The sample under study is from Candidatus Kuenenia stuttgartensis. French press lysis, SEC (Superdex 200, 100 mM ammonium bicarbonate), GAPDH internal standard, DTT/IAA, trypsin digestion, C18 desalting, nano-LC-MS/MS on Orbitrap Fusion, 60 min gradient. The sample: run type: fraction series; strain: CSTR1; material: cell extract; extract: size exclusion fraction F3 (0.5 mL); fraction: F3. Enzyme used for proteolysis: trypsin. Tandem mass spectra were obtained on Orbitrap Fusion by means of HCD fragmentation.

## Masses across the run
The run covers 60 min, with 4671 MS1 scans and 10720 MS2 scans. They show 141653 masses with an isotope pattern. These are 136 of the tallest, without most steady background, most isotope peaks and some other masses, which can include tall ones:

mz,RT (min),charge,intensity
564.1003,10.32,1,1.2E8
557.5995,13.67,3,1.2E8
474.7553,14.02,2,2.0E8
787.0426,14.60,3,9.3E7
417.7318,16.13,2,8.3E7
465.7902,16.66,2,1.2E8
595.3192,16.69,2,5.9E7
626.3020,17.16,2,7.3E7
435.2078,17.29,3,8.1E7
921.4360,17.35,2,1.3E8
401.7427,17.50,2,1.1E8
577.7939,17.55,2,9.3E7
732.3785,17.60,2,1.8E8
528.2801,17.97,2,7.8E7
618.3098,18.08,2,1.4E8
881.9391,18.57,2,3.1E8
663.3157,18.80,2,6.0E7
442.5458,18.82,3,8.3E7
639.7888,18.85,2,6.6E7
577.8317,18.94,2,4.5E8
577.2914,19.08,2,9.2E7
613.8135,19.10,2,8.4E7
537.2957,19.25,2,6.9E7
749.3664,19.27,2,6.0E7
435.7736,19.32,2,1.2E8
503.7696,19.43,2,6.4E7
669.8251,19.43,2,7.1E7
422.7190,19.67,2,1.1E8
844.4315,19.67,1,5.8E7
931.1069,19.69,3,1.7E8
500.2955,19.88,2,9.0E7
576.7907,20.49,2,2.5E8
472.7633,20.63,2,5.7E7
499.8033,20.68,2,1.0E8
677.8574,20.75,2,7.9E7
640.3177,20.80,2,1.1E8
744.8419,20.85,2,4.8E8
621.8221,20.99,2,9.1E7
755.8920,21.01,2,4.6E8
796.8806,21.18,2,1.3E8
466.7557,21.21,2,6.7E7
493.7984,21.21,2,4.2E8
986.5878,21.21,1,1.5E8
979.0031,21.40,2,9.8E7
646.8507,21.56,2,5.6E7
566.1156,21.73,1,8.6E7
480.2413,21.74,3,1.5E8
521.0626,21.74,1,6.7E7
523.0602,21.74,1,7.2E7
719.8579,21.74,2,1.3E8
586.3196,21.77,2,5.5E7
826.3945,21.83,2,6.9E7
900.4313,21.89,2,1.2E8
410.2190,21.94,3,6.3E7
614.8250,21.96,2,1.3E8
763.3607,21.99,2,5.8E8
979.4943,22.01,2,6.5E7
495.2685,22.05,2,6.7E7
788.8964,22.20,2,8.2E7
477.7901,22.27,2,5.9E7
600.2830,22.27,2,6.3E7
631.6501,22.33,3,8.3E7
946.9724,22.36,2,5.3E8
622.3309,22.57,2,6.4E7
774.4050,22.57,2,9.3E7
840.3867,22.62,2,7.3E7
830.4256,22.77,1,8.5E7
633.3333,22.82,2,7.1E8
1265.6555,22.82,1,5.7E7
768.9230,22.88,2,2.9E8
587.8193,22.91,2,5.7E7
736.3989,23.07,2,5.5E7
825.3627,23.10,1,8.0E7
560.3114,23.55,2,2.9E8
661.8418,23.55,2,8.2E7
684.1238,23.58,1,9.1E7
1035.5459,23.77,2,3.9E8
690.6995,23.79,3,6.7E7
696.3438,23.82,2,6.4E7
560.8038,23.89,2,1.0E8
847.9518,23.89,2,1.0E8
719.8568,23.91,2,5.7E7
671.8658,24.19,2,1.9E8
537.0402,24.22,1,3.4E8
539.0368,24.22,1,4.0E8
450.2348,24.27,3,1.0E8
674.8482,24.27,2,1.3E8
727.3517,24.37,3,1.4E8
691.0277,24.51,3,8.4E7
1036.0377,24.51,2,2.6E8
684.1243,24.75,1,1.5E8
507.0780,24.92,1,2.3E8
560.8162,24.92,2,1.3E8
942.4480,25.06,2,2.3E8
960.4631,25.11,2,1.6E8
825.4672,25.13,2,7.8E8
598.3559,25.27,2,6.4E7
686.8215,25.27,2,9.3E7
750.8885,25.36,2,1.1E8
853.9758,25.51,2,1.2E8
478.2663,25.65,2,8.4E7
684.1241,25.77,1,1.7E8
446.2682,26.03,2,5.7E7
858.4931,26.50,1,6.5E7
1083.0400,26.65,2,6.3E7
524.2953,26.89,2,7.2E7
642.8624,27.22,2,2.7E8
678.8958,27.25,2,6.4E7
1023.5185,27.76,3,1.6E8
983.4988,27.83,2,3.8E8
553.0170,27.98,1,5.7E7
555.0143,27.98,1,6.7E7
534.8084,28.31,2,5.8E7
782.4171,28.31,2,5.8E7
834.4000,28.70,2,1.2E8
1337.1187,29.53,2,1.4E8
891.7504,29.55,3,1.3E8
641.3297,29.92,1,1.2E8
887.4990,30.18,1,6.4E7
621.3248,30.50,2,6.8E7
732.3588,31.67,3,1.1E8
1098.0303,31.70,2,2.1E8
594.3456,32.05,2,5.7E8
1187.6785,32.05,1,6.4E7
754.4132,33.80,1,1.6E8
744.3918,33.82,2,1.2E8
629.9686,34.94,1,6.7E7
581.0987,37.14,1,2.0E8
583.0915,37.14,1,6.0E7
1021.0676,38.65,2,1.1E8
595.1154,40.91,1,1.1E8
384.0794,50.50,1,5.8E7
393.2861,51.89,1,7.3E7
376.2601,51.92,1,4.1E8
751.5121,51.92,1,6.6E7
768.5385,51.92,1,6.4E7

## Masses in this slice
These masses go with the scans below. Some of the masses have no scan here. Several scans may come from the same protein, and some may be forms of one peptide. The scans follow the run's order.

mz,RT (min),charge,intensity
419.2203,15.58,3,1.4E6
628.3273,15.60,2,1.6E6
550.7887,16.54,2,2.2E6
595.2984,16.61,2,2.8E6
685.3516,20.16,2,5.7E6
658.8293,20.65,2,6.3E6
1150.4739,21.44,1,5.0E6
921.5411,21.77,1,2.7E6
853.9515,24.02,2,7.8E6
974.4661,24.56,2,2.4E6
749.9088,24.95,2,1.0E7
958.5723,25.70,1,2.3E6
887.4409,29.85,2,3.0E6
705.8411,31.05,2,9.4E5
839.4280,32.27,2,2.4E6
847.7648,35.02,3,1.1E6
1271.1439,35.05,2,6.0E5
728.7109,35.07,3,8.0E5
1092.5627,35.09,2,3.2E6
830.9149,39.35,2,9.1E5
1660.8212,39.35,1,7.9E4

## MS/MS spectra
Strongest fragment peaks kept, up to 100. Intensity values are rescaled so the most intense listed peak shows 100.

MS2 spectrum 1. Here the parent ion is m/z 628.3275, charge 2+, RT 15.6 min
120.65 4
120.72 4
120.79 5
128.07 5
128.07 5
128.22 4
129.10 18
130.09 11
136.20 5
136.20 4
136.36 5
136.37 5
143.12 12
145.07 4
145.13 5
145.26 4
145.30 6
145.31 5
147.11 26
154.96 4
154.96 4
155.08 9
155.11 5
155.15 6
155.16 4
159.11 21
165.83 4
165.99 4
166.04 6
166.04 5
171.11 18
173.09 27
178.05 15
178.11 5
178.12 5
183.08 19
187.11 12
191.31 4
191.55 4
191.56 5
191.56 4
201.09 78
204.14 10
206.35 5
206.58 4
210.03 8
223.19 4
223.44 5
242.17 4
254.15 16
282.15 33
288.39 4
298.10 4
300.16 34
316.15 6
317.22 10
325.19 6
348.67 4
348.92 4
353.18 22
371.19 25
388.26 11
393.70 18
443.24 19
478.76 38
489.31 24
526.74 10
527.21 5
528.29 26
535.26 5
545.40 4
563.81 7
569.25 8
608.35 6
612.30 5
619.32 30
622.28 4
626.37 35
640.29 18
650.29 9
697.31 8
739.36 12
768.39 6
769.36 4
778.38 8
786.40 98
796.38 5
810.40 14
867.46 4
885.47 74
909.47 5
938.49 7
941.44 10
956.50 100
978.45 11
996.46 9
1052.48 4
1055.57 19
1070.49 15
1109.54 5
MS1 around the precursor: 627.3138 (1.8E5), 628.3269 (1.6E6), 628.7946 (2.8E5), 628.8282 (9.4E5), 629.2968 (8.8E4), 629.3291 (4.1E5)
Peak annotations: 147.11 is y1 +K, 317.22 is y3 +GI, 388.26 is y4 +A, 489.31 is y5 +T, 626.37 is y6 +H, 786.40 is y7 +C(+57.02), 393.70 is y7++, 885.47 is y8 +V, 443.24 is y8++, 956.50 is y9 +A, 478.76 is y9++, 1055.57 is y10 +V, 528.29 is y10++, 563.81 is y11++ +A, 201.09 is b2 +EA, 300.16 is b3 +V, 371.19 is b4 +A, 996.46 is b10, 1109.54 is b11 +I, 129.10 is y1-H2O, 130.09 is y1-NH3, 608.35 is y6-H2O, 768.39 is y7-H2O, 769.36 is y7-NH3, 867.46 is y8-H2O, 938.49 is y9-H2O, 183.08 is b2-H2O, 282.15 is b3-H2O, 353.18 is b4-H2O, 978.45 is b10-H2O, 173.09 is a2, 619.32 is p-H2O++, 143.12 is int AV-CO, 171.11 is int AV, 298.10 is int C(+57.02)H
Plausible peptides:
1. EAVAVC(+57.02)HTAGIK - high
Source protein: Strongly similar to cation-transporting ATPase PacL (pacL, Q1Q4V6, Kuenenia stuttgartiensis)

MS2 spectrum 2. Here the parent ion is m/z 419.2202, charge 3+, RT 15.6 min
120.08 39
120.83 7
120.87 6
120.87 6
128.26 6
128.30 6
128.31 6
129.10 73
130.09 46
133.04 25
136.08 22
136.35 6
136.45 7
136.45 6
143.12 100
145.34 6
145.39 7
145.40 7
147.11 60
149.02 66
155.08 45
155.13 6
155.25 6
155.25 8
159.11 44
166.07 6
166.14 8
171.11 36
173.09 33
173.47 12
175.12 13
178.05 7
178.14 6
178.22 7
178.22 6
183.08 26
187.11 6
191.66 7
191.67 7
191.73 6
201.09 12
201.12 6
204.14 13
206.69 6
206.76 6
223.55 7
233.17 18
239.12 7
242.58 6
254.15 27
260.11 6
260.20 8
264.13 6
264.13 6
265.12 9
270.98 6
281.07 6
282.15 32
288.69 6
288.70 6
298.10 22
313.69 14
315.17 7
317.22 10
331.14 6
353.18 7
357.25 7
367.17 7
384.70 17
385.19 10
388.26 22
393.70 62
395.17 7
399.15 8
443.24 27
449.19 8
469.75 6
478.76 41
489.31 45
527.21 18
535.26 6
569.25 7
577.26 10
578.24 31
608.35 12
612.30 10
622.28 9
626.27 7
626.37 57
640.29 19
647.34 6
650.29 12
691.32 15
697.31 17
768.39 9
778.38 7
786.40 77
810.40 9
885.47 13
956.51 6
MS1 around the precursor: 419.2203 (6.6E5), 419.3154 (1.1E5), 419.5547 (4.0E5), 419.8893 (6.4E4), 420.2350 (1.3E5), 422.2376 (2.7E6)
Same neutral mass as scan 1, in a different charge state and at about the same time. Shared peaks include scan 1's y5, y6, y7, y7++, y8, y8++, y9 and y9++.
Peak annotations: 147.11 is y1 +K, 260.20 is y2 +I, 317.22 is y3 +G, 159.11 is y3++, 388.26 is y4 +A, 489.31 is y5 +T, 626.37 is y6 +H, 313.69 is y6++, 786.40 is y7 +C(+57.02), 393.70 is y7++, 885.47 is y8 +V, 443.24 is y8++, 956.51 is y9 +A, 478.76 is y9++, 201.09 is b2 +EA, 129.10 is y1-H2O, 130.09 is y1-NH3, 608.35 is y6-H2O, 768.39 is y7-H2O, 384.70 is y7-H2O++, 385.19 is y7-NH3++, 469.75 is y9-H2O++, 183.08 is b2-H2O, 282.15 is b3-H2O, 353.18 is b4-H2O, 173.09 is a2, 143.12 is int AV-CO, 171.11 is int AV, 239.12 is int HT, 260.11 is int VC(+57.02), 298.10 is int C(+57.02)H, 331.14 is int AVC(+57.02), 367.17 is int HTAG, 399.15 is int C(+57.02)HT, 133.04 is imm C(cam)
Plausible peptides:
1. EAVAVC(+57.02)HTAGIK - high
Source protein: Strongly similar to cation-transporting ATPase PacL (pacL, Q1Q4V6, Kuenenia stuttgartiensis)

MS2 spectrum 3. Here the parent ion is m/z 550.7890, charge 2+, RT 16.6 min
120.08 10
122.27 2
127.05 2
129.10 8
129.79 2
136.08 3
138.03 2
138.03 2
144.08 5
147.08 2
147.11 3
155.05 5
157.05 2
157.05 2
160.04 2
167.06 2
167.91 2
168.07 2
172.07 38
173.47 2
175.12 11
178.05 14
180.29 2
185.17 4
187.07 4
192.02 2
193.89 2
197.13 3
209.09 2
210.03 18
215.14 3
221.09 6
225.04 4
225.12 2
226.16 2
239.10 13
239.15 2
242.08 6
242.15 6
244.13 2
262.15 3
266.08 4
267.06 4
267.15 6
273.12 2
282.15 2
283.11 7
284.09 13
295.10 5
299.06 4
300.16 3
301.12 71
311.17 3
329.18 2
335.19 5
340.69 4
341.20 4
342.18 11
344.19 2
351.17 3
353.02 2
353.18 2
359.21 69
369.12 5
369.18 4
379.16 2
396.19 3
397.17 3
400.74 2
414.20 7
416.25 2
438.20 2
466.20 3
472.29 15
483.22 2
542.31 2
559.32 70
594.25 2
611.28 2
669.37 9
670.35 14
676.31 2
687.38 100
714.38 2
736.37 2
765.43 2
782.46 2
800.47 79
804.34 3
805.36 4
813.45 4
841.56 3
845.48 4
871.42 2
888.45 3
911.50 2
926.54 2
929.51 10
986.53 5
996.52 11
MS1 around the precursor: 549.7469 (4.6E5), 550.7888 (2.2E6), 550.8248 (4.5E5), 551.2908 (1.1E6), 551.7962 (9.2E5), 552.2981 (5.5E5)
Peak annotations: 175.12 is y1 +R, 262.15 is y2 +S, 359.21 is y3 +P, 472.29 is y4 +I, 559.32 is y5 +S, 687.38 is y6 +Q, 344.19 is y6++, 800.47 is y7 +I, 400.74 is y7++, 929.51 is y8 +E, 986.53 is y9 +G, 172.07 is b2 +NG, 301.12 is b3 +E, 414.20 is b4 +I, 341.20 is y3-H2O, 342.18 is y3-NH3, 669.37 is y6-H2O, 670.35 is y6-NH3, 335.19 is y6-H2O++, 782.46 is y7-H2O, 911.50 is y8-H2O, 155.05 is b2-NH3, 283.11 is b3-H2O, 284.09 is b3-NH3, 396.19 is b4-H2O, 397.17 is b4-NH3, 611.28 is b6-H2O, 144.08 is a2, 273.12 is a3, 187.07 is int GE, 242.15 is int IQ, 282.15 is int GEI-H2O, 300.16 is int GEI, 311.17 is int IQS-H2O, 329.18 is int IQS
Plausible peptides:
1. NGEIQSIPSR - high
Source protein: Strongly similar to cation-transporting ATPase PacL (pacL, Q1Q4V6, Kuenenia stuttgartiensis)

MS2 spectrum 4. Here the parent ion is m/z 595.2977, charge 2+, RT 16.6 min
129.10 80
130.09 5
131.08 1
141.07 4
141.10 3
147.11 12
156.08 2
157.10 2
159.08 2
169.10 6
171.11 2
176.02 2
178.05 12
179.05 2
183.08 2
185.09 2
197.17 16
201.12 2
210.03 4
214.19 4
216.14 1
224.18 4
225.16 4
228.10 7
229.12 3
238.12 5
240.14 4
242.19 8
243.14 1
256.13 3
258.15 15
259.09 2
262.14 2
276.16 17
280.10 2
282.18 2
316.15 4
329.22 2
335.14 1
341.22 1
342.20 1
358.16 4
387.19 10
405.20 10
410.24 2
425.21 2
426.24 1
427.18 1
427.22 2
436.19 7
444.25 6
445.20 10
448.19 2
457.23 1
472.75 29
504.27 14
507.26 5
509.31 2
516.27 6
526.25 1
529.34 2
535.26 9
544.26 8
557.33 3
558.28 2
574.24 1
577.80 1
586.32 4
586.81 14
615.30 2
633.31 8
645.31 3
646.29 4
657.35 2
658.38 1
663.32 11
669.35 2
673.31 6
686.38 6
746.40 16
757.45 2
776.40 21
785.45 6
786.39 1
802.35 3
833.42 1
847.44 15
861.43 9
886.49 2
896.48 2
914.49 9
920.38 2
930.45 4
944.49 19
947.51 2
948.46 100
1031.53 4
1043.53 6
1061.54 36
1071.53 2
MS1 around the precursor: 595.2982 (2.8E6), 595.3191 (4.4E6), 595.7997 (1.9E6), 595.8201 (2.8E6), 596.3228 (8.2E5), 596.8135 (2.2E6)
Peak annotations: 147.11 is y1 +K, 276.16 is y2 +E, 436.19 is y3 +C(+57.02), 535.26 is y4 +V, 663.32 is y5 +Q, 776.40 is y6 +L, 847.44 is y7 +A, 944.49 is y8 +P, 472.75 is y8++, 1031.53 is y9 +S, 516.27 is y9++, 159.08 is b2 +GT, 129.10 is y1-H2O, 130.09 is y1-NH3, 258.15 is y2-H2O, 645.31 is y5-H2O, 646.29 is y5-NH3, 507.26 is y9-H2O++, 558.28 is y10-NH3++, 141.07 is b2-H2O, 228.10 is b3-H2O, 131.08 is a2, 238.12 is int SPA-H2O, 256.13 is int SPA, 282.18 is int PAL, 341.22 is int LQV, 410.24 is int PALQ, 509.31 is int PALQV, 669.35 is int PALQVC(+57.02)
Plausible peptides:
1. GTSPALQVC(+57.02)EK - high
Source protein: Strongly similar to cation-transporting ATPase PacL (pacL, Q1Q4V6, Kuenenia stuttgartiensis)
Likely also present: KISDIEVEEK (2+), giving 242.19 is b2, 329.22 is b3, 405.20 is y3, 444.25 is b4, 504.27 is y4, 557.33 is b5, 633.31 is y5, 686.38 is b6, 746.40 is y6, 785.45 is b7, 861.43 is y7, 914.49 is b8, 948.46 is y8, 1043.53 is b9, 1061.54 is y9

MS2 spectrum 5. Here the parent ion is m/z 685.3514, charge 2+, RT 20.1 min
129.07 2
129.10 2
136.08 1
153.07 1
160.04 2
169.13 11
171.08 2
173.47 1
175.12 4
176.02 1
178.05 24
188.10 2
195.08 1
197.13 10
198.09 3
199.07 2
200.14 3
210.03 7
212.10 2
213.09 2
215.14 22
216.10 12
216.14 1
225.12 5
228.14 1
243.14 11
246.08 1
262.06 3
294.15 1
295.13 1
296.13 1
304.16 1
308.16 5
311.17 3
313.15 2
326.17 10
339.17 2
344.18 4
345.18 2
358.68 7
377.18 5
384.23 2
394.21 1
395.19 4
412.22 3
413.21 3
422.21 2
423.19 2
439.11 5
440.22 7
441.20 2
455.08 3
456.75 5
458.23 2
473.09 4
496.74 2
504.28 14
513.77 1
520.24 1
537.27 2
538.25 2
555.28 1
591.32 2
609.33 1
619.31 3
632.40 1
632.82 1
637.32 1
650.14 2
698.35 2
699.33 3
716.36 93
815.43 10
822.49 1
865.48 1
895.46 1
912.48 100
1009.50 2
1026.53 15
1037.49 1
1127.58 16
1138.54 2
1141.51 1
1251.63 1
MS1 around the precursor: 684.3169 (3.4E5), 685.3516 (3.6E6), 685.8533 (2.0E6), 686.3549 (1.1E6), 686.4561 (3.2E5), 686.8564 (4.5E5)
Peak annotations: 175.12 is y1 +R, 304.16 is y2 +E, 504.28 is y4 +TV, 619.31 is y5 +D, 716.36 is y6 +P, 358.68 is y6++, 815.43 is y7 +V, 912.48 is y8 +P, 456.75 is y8++, 1026.53 is y9 +N, 513.77 is y9++, 1127.58 is y10 +T, 243.14 is b2 +EI, 344.18 is b3 +T, 458.23 is b4 +N, 555.28 is b5 +P, 698.35 is y6-H2O, 699.33 is y6-NH3, 895.46 is y8-NH3, 1009.50 is y9-NH3, 225.12 is b2-H2O, 326.17 is b3-H2O, 440.22 is b4-H2O, 441.20 is b4-NH3, 537.27 is b5-H2O, 538.25 is b5-NH3, 637.32 is b6-NH3, 215.14 is a2, 169.13 is int PV-CO, 188.10 is int TN-CO, 197.13 is int PV, 198.09 is int TN-H2O, 212.10 is int NP, 213.09 is int PD, 216.10 is int TN, 311.17 is int NPV, 313.15 is int TNP, 412.22 is int TNPV, 413.21 is int VPDT, 609.33 is int PVPDTV
Plausible peptides:
1. EITNPVPDTVER - high
Source protein: Strongly similar to cation-transporting ATPase PacL (pacL, Q1Q4V6, Kuenenia stuttgartiensis)

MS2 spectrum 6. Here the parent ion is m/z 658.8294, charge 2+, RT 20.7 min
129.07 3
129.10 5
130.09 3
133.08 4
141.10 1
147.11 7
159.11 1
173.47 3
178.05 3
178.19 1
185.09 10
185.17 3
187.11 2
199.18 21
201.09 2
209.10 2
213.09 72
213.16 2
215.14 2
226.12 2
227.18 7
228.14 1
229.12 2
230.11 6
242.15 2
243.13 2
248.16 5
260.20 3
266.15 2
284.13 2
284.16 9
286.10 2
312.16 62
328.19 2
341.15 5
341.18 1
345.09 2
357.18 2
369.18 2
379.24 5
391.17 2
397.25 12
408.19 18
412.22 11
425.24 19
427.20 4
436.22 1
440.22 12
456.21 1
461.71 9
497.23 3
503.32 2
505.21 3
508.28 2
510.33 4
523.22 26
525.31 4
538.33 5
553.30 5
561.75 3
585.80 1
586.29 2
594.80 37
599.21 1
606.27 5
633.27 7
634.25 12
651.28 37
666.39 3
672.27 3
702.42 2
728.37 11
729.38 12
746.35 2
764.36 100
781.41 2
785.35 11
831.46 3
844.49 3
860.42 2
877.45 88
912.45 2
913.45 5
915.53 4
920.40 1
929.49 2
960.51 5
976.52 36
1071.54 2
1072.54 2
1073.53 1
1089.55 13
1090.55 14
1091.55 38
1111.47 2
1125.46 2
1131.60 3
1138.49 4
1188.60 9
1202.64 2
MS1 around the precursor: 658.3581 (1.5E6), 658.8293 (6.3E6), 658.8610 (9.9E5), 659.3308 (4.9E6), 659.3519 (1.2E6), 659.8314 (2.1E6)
Peak annotations: 147.11 is y1 +K, 248.16 is y2 +T, 408.19 is y3 +C(+57.02), 523.22 is y4 +D, 651.28 is y5 +Q, 764.36 is y6 +L, 877.45 is y7 +I, 976.52 is y8 +V, 1091.55 is y9 +D, 1188.60 is y10 +P, 594.80 is y10++, 129.07 is b2 +GA, 226.12 is b3 +P, 341.15 is b4 +D, 440.22 is b5 +V, 553.30 is b6 +I, 666.39 is b7 +L, 129.10 is y1-H2O, 130.09 is y1-NH3, 391.17 is y3-NH3, 505.21 is y4-H2O, 633.27 is y5-H2O, 634.25 is y5-NH3, 746.35 is y6-H2O, 860.42 is y7-NH3, 1073.53 is y9-H2O, 585.80 is y10-H2O++, 586.29 is y10-NH3++, 412.22 is a5, 525.31 is a6, 185.09 is int PD-CO, 185.17 is int VI-CO, 213.09 is int PD, 213.16 is int VI, 242.15 is int LQ, 284.13 is int APD, 312.16 is int PDV, 328.19 is int DVI, 357.18 is int LQD, 425.24 is int PDVI, 538.33 is int PDVIL
Plausible peptides:
1. GAPDVILQDC(+57.02)TK - high
Source protein: Strongly similar to cation-transporting ATPase PacL (pacL, Q1Q4V6, Kuenenia stuttgartiensis)
Likely also present: IIEEENNTLLK (2+), giving 227.18 is b2, 260.20 is y2, 702.42 is y6, 831.46 is y7, 960.51 is y8, 1089.55 is y9

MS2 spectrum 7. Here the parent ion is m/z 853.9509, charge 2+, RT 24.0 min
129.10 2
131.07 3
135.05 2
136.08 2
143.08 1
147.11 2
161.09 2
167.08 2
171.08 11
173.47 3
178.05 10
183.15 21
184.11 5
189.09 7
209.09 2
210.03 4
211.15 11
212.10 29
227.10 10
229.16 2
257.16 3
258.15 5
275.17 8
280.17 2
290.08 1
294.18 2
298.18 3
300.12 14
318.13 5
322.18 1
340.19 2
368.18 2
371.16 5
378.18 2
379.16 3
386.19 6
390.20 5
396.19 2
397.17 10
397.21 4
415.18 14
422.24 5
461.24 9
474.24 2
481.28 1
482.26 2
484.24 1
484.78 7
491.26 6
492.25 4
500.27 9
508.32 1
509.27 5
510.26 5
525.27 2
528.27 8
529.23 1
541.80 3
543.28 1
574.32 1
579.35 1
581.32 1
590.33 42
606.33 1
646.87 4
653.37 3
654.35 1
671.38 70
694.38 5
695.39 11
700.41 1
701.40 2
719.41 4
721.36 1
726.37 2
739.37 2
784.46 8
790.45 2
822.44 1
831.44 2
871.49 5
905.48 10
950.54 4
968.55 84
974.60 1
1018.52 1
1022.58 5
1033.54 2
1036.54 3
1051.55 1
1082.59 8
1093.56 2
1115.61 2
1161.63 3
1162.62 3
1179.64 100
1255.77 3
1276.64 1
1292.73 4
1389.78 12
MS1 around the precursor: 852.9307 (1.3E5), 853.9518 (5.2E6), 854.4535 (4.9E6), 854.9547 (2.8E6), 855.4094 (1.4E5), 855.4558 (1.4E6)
Peak annotations: 147.11 is y1 +K, 275.17 is y2 +Q, 390.20 is y3 +D, 461.24 is y4 +A, 574.32 is y5 +I, 671.38 is y6 +P, 784.46 is y7 +L, 871.49 is y8 +S, 968.55 is y9 +P, 484.78 is y9++, 1082.59 is y10 +N, 541.80 is y10++, 1179.64 is y11 +P, 590.33 is y11++, 1292.73 is y12 +L, 646.87 is y12++, 1389.78 is y13 +P, 695.39 is y13++, 189.09 is b2 +ST, 318.13 is b3 +E, 415.18 is b4 +P, 528.27 is b5 +L, 739.37 is b7 +PN, 1036.54 is b10 +PSL, 129.10 is y1-H2O, 257.16 is y2-H2O, 258.15 is y2-NH3, 653.37 is y6-H2O, 654.35 is y6-NH3, 950.54 is y9-H2O, 1161.63 is y11-H2O, 1162.62 is y11-NH3, 581.32 is y11-H2O++, 171.08 is b2-H2O, 300.12 is b3-H2O, 397.17 is b4-H2O, 510.26 is b5-H2O, 721.36 is b7-H2O, 1018.52 is b10-H2O, 161.09 is a2, 500.27 is a5, 183.15 is int PL-CO, 184.11 is int PN-CO, 209.09 is int EP-H2O, 211.15 is int PL, 212.10 is int PN, 227.10 is int EP, 280.17 is int PSL-H2O, 298.18 is int PSL, 322.18 is int EPL-H2O, 340.19 is int EPL, 396.19 is int PNPS, 397.21 is int PIAD, 422.24 is int PLPN, 508.32 is int PSLPI, 509.27 is int PNPSL, 525.27 is int PIADQ, 579.35 is int PSLPIA, 606.33 is int PLPNPS
Plausible peptides:
1. STEPLPNPSLPIADQK - high
Source protein: Strongly similar to cation-transporting ATPase PacL (pacL, Q1Q4V6, Kuenenia stuttgartiensis)

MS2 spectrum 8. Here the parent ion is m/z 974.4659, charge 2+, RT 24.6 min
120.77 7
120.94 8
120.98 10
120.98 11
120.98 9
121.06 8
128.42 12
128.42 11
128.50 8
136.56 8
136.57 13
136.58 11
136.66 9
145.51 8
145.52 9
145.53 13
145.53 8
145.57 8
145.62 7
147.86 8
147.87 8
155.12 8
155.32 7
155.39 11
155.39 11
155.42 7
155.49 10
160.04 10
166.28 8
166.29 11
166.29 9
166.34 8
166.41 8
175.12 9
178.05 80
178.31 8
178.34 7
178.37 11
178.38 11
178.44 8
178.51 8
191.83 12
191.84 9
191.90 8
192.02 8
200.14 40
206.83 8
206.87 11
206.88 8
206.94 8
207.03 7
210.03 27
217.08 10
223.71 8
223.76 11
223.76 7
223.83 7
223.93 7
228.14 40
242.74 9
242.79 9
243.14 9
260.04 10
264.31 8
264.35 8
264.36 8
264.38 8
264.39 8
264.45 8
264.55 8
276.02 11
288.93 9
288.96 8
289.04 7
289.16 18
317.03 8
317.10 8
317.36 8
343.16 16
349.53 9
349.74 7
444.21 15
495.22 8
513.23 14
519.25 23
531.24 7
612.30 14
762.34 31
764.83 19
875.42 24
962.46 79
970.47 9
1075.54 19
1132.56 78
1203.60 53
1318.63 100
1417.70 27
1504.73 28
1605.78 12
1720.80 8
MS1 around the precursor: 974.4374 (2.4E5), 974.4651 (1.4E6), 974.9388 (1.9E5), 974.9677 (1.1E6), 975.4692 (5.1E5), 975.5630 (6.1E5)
Peak annotations: 175.12 is y1 +R, 289.16 is y2 +N, 519.25 is y4 +TE, 762.34 is y6 +NE, 875.42 is y7 +L, 962.46 is y8 +S, 1075.54 is y9 +L, 1132.56 is y10 +G, 1203.60 is y11 +A, 1318.63 is y12 +D, 1417.70 is y13 +V, 1504.73 is y14 +S, 1605.78 is y15 +T, 1720.80 is y16 +D, 228.14 is b2 +NL, 343.16 is b3 +D, 444.21 is b4 +T, 531.24 is b5 +S, 513.23 is b5-H2O, 612.30 is b6-H2O, 200.14 is a2, 217.08 is int DT
Plausible peptides:
1. NLDTSVDAGLSLNETENR - high
Source protein: Strongly similar to cation-transporting ATPase PacL (pacL, Q1Q4V6, Kuenenia stuttgartiensis)

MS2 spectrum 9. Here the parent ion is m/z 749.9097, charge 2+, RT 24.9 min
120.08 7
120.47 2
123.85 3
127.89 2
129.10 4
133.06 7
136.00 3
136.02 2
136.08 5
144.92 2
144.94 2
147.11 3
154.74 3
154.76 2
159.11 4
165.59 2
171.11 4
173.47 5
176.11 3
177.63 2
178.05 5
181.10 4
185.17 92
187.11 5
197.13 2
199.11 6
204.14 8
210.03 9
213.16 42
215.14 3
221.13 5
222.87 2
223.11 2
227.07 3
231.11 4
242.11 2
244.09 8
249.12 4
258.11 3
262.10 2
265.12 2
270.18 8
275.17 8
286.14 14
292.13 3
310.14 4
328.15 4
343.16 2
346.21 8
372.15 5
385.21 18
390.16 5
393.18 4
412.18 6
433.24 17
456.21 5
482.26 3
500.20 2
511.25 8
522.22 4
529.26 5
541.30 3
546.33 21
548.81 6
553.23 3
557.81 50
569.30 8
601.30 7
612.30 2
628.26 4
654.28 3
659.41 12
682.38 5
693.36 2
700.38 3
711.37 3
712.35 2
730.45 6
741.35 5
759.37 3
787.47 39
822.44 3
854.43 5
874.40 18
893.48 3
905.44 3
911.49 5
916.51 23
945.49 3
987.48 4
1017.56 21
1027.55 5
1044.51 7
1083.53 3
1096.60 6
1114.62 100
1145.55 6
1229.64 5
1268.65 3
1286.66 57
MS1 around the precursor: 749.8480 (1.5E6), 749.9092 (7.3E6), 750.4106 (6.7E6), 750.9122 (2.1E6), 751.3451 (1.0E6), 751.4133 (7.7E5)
Peak annotations: 147.11 is y1 +K, 204.14 is y2 +G, 275.17 is y3 +A, 346.21 is y4 +A, 433.24 is y5 +S, 546.33 is y6 +L, 659.41 is y7 +I, 730.45 is y8 +A, 787.47 is y9 +G, 916.51 is y10 +E, 1017.56 is y11 +T, 1114.62 is y12 +P, 557.81 is y12++, 1229.64 is y13 +D, 1286.66 is y14 +G, 700.38 is y15++ +I, 213.16 is b2 +VI, 270.18 is b3 +G, 385.21 is b4 +D, 482.26 is b5 +P, 712.35 is b7 +TE, 129.10 is y1-H2O, 187.11 is y2-NH3, 1096.60 is y12-H2O, 548.81 is y12-H2O++, 1268.65 is y14-H2O, 185.17 is a2, 171.11 is int IG, 181.10 is int PT-H2O, 199.11 is int PT, 258.11 is int EGA, 286.14 is int IGD, 310.14 is int PTE-H2O, 328.15 is int PTE, 456.21 is int PTEGA, 569.30 is int PTEGAI
Plausible peptides:
1. VIGDPTEGAILSAAGK - high
Source protein: Strongly similar to cation-transporting ATPase PacL (pacL, Q1Q4V6, Kuenenia stuttgartiensis)

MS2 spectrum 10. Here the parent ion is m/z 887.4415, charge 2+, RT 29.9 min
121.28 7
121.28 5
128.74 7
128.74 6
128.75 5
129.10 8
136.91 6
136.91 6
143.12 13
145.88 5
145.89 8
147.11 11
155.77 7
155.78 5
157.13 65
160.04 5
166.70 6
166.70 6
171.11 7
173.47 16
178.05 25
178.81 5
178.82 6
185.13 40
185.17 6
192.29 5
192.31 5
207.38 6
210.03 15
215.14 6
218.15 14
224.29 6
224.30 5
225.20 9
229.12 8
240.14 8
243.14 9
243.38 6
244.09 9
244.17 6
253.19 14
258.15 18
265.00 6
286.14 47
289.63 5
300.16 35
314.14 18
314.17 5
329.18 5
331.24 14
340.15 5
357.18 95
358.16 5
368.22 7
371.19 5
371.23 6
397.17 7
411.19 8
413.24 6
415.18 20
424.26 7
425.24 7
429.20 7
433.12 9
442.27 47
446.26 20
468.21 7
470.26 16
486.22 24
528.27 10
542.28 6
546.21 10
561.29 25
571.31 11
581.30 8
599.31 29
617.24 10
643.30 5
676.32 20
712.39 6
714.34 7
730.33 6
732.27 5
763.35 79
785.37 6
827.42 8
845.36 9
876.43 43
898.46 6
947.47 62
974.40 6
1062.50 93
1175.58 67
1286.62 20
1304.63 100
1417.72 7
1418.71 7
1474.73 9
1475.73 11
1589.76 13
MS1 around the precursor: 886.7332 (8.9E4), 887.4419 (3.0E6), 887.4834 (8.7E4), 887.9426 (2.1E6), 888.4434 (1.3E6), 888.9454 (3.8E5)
Peak annotations: 147.11 is y1 +K, 218.15 is y2 +A, 331.24 is y3 +L, 446.26 is y4 +D, 561.29 is y5 +D, 676.32 is y6 +D, 763.35 is y7 +S, 876.43 is y8 +L, 947.47 is y9 +A, 1062.50 is y10 +D, 1175.58 is y11 +L, 1304.63 is y12 +E, 1417.72 is y13 +I, 1474.73 is y14 +G, 1589.76 is y15 +D, 185.13 is b2 +AI, 300.16 is b3 +D, 357.18 is b4 +G, 470.26 is b5 +I, 599.31 is b6 +E, 712.39 is b7 +L, 827.42 is b8 +D, 898.46 is b9 +A, 129.10 is y1-H2O, 1286.62 is y12-H2O, 581.30 is b6-H2O, 157.13 is a2, 329.18 is a4, 442.27 is a5, 571.31 is a6, 143.12 is int GI-CO, 171.11 is int GI, 215.14 is int IE-CO, 229.12 is int ID, 243.14 is int IE, 286.14 is int IDG, 340.15 is int ELD-H2O, 358.16 is int ELD, 413.24 is int GIEL, 415.18 is int DGIE, 429.20 is int ELDA, 433.12 is int SDDD, 1418.71 is y13 isotope, 1475.73 is y14 isotope
Plausible peptides:
1. AIDGIELDALSDDDLAK - high
Source protein: Strongly similar to cation-transporting ATPase PacL (pacL, Q1Q4V6, Kuenenia stuttgartiensis)

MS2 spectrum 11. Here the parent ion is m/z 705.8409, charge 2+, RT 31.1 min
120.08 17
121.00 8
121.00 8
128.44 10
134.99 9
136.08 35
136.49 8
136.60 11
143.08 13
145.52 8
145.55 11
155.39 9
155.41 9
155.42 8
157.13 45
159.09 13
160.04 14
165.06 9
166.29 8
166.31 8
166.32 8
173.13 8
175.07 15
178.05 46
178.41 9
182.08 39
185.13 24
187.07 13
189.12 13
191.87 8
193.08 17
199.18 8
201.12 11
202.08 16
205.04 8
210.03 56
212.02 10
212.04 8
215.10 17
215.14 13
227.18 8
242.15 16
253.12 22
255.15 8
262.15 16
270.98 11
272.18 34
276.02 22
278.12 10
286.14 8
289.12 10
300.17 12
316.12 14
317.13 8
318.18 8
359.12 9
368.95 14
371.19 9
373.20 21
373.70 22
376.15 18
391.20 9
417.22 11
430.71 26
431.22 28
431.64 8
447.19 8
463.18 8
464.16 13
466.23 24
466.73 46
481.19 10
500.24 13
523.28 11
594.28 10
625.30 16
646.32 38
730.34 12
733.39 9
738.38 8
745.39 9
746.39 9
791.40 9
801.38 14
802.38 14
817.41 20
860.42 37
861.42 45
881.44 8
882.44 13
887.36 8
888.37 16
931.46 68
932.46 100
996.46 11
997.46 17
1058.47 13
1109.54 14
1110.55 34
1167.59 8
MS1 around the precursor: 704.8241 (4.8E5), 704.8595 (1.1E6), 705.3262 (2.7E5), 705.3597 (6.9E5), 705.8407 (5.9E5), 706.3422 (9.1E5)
Peak annotations: 193.08 is y2 +SS, 481.19 is y5 +SSN, 594.28 is y6 +L, 185.13 is b2 +AI, 242.15 is b3 +G, 371.19 is b4 +E, 500.24 is b5 +E, 817.41 is b8 +LGF, 175.07 is y2-H2O, 289.12 is y3-H2O, 376.15 is y4-H2O, 463.18 is y5-H2O, 464.16 is y5-NH3, 157.13 is a2, 120.08 is imm F
Plausible peptides:
1. AIGEELGFLSSNSS - fairly high
Source protein: Strongly similar to cation-transporting ATPase PacL (pacL, Q1Q4V6, Kuenenia stuttgartiensis)

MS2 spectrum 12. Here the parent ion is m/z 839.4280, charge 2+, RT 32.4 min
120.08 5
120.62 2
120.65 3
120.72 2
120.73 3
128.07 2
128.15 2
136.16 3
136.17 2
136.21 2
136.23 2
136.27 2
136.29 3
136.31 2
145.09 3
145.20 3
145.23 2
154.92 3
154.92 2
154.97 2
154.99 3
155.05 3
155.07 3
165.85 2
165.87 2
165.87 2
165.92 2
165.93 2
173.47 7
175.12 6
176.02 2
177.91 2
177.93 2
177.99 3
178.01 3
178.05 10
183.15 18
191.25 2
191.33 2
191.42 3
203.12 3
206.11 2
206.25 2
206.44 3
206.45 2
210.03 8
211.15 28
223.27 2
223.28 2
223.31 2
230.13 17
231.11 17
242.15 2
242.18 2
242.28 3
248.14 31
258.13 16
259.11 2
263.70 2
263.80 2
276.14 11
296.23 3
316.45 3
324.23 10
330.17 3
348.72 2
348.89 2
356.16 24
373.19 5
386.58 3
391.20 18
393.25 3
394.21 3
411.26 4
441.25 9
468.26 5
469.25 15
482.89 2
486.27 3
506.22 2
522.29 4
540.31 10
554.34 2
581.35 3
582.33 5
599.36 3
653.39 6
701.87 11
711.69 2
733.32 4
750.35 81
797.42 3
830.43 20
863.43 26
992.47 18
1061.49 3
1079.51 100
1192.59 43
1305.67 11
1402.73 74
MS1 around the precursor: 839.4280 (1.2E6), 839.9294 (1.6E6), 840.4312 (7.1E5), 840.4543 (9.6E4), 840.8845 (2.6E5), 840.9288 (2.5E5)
Peak annotations: 175.12 is y1 +R, 391.20 is y3 +SE, 506.22 is y4 +D, 750.35 is y6 +PF, 863.43 is y7 +I, 992.47 is y8 +E, 1079.51 is y9 +S, 1192.59 is y10 +I, 1305.67 is y11 +L, 1402.73 is y12 +P, 701.87 is y12++, 276.14 is b2 +QF, 373.19 is b3 +P, 486.27 is b4 +L, 599.36 is b5 +I, 733.32 is y6-NH3, 1061.49 is y9-H2O, 258.13 is b2-H2O, 259.11 is b2-NH3, 356.16 is b3-NH3, 468.26 is b4-H2O, 469.25 is b4-NH3, 581.35 is b5-H2O, 582.33 is b5-NH3, 797.42 is b7-H2O, 248.14 is a2, 830.43 is p-H2O++, 183.15 is int PL-CO, 211.15 is int PL, 324.23 is int PLI, 330.17 is int ISE, 411.26 is int PLIS, 540.31 is int PLISE, 653.39 is int PLISEI, 120.08 is imm F
Plausible peptides:
1. QFPLISEIPFDSER - high
Source protein: Strongly similar to cation-transporting ATPase PacL (pacL, Q1Q4V6, Kuenenia stuttgartiensis)

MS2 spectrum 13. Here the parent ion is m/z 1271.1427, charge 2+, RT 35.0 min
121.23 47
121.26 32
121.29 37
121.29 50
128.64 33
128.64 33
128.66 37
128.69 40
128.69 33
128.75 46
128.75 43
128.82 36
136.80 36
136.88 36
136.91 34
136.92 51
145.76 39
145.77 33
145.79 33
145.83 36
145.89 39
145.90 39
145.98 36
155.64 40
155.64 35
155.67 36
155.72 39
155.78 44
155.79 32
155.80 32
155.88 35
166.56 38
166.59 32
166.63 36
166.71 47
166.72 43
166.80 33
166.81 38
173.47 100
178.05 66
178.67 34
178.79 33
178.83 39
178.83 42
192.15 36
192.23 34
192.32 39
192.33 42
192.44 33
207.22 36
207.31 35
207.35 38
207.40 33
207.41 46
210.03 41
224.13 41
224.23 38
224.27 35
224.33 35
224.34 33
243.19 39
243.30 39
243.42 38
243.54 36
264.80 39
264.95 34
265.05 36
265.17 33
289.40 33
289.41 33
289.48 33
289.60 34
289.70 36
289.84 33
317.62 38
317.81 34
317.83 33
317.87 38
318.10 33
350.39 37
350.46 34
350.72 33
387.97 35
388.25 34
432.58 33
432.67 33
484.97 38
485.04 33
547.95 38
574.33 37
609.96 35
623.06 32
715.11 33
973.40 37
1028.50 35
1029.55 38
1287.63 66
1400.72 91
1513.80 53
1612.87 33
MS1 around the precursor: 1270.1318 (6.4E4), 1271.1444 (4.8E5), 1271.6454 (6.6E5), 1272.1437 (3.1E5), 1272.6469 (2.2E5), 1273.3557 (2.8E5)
Peak annotations: 574.33 is y6, 1029.55 is y10, 1287.63 is y12 +EE, 1400.72 is y13 +L, 1513.80 is y14 +I, 1612.87 is y15 +V, 1028.50 is b9
Plausible peptides:
1. DLTENDIQVILEENNNLAGSALR - fairly high
Source protein: Strongly similar to cation-transporting ATPase PacL (pacL, Q1Q4V6, Kuenenia stuttgartiensis)

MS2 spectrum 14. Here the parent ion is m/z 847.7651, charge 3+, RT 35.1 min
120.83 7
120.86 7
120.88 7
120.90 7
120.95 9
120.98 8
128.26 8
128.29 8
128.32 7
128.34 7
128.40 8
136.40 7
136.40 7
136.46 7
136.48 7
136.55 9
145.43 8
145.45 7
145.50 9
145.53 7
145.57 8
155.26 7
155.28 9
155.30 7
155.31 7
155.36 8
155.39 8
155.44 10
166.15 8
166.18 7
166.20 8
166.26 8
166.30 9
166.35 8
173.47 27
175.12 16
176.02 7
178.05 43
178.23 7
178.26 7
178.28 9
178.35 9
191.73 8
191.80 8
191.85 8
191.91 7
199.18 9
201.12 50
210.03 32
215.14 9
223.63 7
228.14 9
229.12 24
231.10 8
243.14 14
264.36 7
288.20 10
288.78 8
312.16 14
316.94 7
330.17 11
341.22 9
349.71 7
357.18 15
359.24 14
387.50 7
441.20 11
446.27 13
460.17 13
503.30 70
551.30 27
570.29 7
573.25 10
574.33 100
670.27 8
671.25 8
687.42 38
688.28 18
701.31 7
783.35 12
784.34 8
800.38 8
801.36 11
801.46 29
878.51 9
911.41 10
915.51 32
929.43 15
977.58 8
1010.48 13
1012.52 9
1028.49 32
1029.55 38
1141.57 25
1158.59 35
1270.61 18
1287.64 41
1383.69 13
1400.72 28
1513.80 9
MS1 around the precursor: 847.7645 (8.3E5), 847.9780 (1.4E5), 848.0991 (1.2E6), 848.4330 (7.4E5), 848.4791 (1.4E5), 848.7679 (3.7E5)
The same neutral mass as scan 13, in a different charge state and at about the same time. Recurring here: that scan's b9, y6, y10, y12, y13 and y14.
Peak annotations: 175.12 is y1 +R, 288.20 is y2 +L, 359.24 is y3 +A, 446.27 is y4 +S, 503.30 is y5 +G, 574.33 is y6 +A, 687.42 is y7 +L, 801.46 is y8 +N, 915.51 is y9 +N, 1029.55 is y10 +N, 1158.59 is y11 +E, 1287.64 is y12 +E, 1400.72 is y13 +L, 1513.80 is y14 +I, 229.12 is b2 +DL, 330.17 is b3 +T, 573.25 is b5 +EN, 688.28 is b6 +D, 801.36 is b7 +I, 929.43 is b8 +Q, 1028.49 is b9 +V, 1141.57 is b10 +I, 1012.52 is y10-NH3, 1270.61 is y12-NH3, 312.16 is b3-H2O, 441.20 is b4-H2O, 670.27 is b6-H2O, 671.25 is b6-NH3, 783.35 is b7-H2O, 784.34 is b7-NH3, 911.41 is b8-H2O, 1010.48 is b9-H2O, 201.12 is a2, 215.14 is int LT, 228.14 is int QV, 231.10 is int TE, 243.14 is int LE, 341.22 is int IQV, 357.18 is int DIQ, 460.17 is int TEND
Plausible peptides:
1. DLTENDIQVILEENNNLAGSALR - high
Source protein: Strongly similar to cation-transporting ATPase PacL (pacL, Q1Q4V6, Kuenenia stuttgartiensis)

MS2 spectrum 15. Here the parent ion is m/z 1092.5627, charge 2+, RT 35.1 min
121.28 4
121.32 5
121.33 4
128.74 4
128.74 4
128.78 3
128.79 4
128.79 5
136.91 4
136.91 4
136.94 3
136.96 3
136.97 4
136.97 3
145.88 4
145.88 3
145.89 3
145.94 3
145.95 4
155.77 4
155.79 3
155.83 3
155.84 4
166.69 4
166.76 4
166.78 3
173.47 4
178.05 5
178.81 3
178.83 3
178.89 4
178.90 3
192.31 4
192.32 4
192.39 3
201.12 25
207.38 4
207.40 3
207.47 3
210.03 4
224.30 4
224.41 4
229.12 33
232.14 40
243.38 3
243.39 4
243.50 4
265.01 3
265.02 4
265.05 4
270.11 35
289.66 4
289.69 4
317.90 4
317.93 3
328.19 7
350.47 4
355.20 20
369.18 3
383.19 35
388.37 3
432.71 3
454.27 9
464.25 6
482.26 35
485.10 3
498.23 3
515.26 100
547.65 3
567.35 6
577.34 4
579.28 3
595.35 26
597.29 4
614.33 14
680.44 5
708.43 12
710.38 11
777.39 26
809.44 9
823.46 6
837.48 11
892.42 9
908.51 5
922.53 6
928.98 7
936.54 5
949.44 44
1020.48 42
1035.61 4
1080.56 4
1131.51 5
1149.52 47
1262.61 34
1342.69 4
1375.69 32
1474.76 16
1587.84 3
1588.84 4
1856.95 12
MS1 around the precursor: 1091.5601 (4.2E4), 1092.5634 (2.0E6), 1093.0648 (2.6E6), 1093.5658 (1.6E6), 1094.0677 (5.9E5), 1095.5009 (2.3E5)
Peak annotations: 232.14 is y2 +GR, 515.26 is y5 +PAD, 614.33 is y6 +V, 777.39 is y7 +Y, 892.42 is y8 +D, 949.44 is y9 +G, 1020.48 is y10 +A, 1149.52 is y11 +E, 1262.61 is y12 +L, 1375.69 is y13 +L, 1474.76 is y14 +V, 1587.84 is y15 +I, 1856.95 is y18 +PGD, 928.98 is y18++, 229.12 is b2 +DI, 328.19 is b3 +V, 482.26 is b5 +PG, 597.29 is b6 +D, 710.38 is b7 +I, 809.44 is b8 +V, 922.53 is b9 +L, 1035.61 is b10 +L, 498.23 is y5-NH3, 1131.51 is y11-H2O, 464.25 is b5-H2O, 579.28 is b6-H2O, 201.12 is a2, 454.27 is a5, 270.11 is int PGD, 369.18 is int VPGD, 383.19 is int PGDI, 595.35 is int PGDIVL, 1588.84 is y15 isotope
Plausible peptides:
1. DIVPGDIVLLEAGDYVPADGR - high
Source protein: Strongly similar to cation-transporting ATPase PacL (pacL, Q1Q4V6, Kuenenia stuttgartiensis)

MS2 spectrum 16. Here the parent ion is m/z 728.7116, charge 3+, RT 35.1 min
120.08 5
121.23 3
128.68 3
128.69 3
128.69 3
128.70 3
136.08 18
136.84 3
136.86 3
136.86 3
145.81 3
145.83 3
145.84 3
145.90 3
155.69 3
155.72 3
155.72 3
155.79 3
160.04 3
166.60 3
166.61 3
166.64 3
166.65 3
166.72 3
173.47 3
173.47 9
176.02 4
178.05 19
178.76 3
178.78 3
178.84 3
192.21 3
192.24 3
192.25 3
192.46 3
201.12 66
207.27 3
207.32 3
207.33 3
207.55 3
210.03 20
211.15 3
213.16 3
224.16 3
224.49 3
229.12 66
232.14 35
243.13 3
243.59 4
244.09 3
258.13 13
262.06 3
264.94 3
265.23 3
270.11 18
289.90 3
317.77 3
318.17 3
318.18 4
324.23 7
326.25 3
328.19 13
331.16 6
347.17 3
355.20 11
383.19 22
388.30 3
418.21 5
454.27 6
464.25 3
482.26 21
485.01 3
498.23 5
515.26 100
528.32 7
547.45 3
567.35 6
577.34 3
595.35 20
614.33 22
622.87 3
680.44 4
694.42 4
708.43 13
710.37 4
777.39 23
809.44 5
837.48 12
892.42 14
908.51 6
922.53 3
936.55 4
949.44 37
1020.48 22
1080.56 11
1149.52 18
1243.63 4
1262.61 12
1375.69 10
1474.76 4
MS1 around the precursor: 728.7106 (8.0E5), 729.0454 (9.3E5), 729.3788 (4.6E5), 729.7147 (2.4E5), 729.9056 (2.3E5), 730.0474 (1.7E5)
Same neutral mass as scan 15, at another charge and at about the same time. The peaks in common include scan 15's y7, y8, y9, y10, y11, y12, y13 and y14.
Peak annotations: 232.14 is y2 +GR, 347.17 is y3 +D, 418.21 is y4 +A, 515.26 is y5 +P, 258.13 is y5++, 614.33 is y6 +V, 777.39 is y7 +Y, 892.42 is y8 +D, 949.44 is y9 +G, 1020.48 is y10 +A, 1149.52 is y11 +E, 1262.61 is y12 +L, 1375.69 is y13 +L, 1474.76 is y14 +V, 229.12 is b2 +DI, 328.19 is b3 +V, 482.26 is b5 +PG, 710.37 is b7 +DI, 809.44 is b8 +V, 922.53 is b9 +L, 498.23 is y5-NH3, 464.25 is b5-H2O, 201.12 is a2, 454.27 is a5, 213.16 is int IV, 243.13 is int LE, 244.09 is int AGD, 270.11 is int PGD, 326.25 is int IVL, 383.19 is int PGDI, 595.35 is int PGDIVL, 136.08 is imm Y
Plausible peptides:
1. DIVPGDIVLLEAGDYVPADGR - medium
2. DIVPGIDVLLEAGDYVPADGR - very low
These differ by one swap of neighbours.
Source protein: Strongly similar to cation-transporting ATPase PacL (pacL, Q1Q4V6, Kuenenia stuttgartiensis), if the peptide is right

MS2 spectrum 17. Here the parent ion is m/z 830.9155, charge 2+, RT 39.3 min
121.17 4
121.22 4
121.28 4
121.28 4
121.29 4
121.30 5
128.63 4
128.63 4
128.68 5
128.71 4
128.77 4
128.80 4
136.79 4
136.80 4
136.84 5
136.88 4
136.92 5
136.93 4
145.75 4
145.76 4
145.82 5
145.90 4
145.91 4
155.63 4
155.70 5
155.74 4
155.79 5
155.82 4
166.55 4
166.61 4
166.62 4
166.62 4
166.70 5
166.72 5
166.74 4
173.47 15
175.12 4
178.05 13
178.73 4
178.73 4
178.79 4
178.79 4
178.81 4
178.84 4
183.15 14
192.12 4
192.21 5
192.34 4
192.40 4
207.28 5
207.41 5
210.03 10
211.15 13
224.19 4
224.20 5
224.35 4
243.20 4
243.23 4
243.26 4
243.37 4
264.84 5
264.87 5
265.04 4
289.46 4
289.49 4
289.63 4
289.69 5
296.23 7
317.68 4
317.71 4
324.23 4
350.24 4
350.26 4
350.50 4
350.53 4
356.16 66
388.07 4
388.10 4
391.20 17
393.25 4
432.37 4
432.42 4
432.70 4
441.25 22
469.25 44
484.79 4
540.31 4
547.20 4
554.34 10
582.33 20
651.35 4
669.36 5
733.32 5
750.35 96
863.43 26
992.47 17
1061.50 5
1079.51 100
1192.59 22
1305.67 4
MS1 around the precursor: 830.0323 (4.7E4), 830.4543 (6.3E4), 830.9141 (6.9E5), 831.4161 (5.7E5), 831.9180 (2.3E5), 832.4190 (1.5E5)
Compared with scan 12, the neutral mass is about 17.03 Da lighter. The peaks in common include scan 12's y1, y3, y6, y7, y8, y9, y10 and y11. Shifted by that mass: that scan's b3 to 356.16, b4 to 469.25, b5 to 582.33.
Peak annotations: 175.12 is y1 +R, 391.20 is y3 +SE, 750.35 is y6 +PFD, 863.43 is y7 +I, 992.47 is y8 +E, 1079.51 is y9 +S, 1192.59 is y10 +I, 1305.67 is y11 +L, 356.16 is b3 +(-17.03)-QFP, 469.25 is b4 +L, 582.33 is b5 +I, 669.36 is b6 +S, 733.32 is y6-NH3, 1061.50 is y9-H2O, 651.35 is b6-H2O, 441.25 is a4, 554.34 is a5, 183.15 is int PL-CO, 211.15 is int PL, 324.23 is int PLI, 540.31 is int PLISE
Plausible peptides:
1. (-17.03)-QFPLISEIPFDSER - high
Source protein: Strongly similar to cation-transporting ATPase PacL (pacL, Q1Q4V6, Kuenenia stuttgartiensis)

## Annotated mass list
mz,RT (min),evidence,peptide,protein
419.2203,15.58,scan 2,EAVAVC(+57.02)HTAGIK,pacL
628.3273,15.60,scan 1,EAVAVC(+57.02)HTAGIK,pacL
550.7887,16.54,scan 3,NGEIQSIPSR,pacL
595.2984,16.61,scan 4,GTSPALQVC(+57.02)EK,pacL
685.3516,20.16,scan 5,EITNPVPDTVER,pacL
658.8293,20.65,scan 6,GAPDVILQDC(+57.02)TK,pacL
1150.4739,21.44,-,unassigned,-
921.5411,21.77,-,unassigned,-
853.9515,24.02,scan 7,STEPLPNPSLPIADQK,pacL
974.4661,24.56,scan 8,NLDTSVDAGLSLNETENR,pacL
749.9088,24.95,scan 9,VIGDPTEGAILSAAGK,pacL
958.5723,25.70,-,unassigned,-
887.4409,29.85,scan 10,AIDGIELDALSDDDLAK,pacL
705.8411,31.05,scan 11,AIGEELGFLSSNSS,pacL
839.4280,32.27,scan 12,QFPLISEIPFDSER,pacL
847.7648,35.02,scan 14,DLTENDIQVILEENNNLAGSALR,pacL
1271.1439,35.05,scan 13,DLTENDIQVILEENNNLAGSALR,pacL
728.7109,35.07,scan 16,DIVPGDIVLLEAGDYVPADGR (uncertain),"pacL, if the peptide is right"
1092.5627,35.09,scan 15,DIVPGDIVLLEAGDYVPADGR,pacL
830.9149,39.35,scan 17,(-17.03)-QFPLISEIPFDSER,pacL
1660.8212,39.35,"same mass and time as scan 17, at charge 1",(-17.03)-QFPLISEIPFDSER,pacL

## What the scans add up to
- Scans 1, 2, 3, 4, 5, 6, 7, 8, 9, 10, 11, 12, 13, 14, 15 and 17: 13 peptides of Strongly similar to cation-transporting ATPase PacL (pacL, Q1Q4V6, Kuenenia stuttgartiensis). These scans cover residues 17-34, 124-154, 178-193, 403-418, 429-442, 450-472, 481-503, 515-526, 546-557, 571-584 and 586-602 of its 918 residues. Scan 16 may belong here too.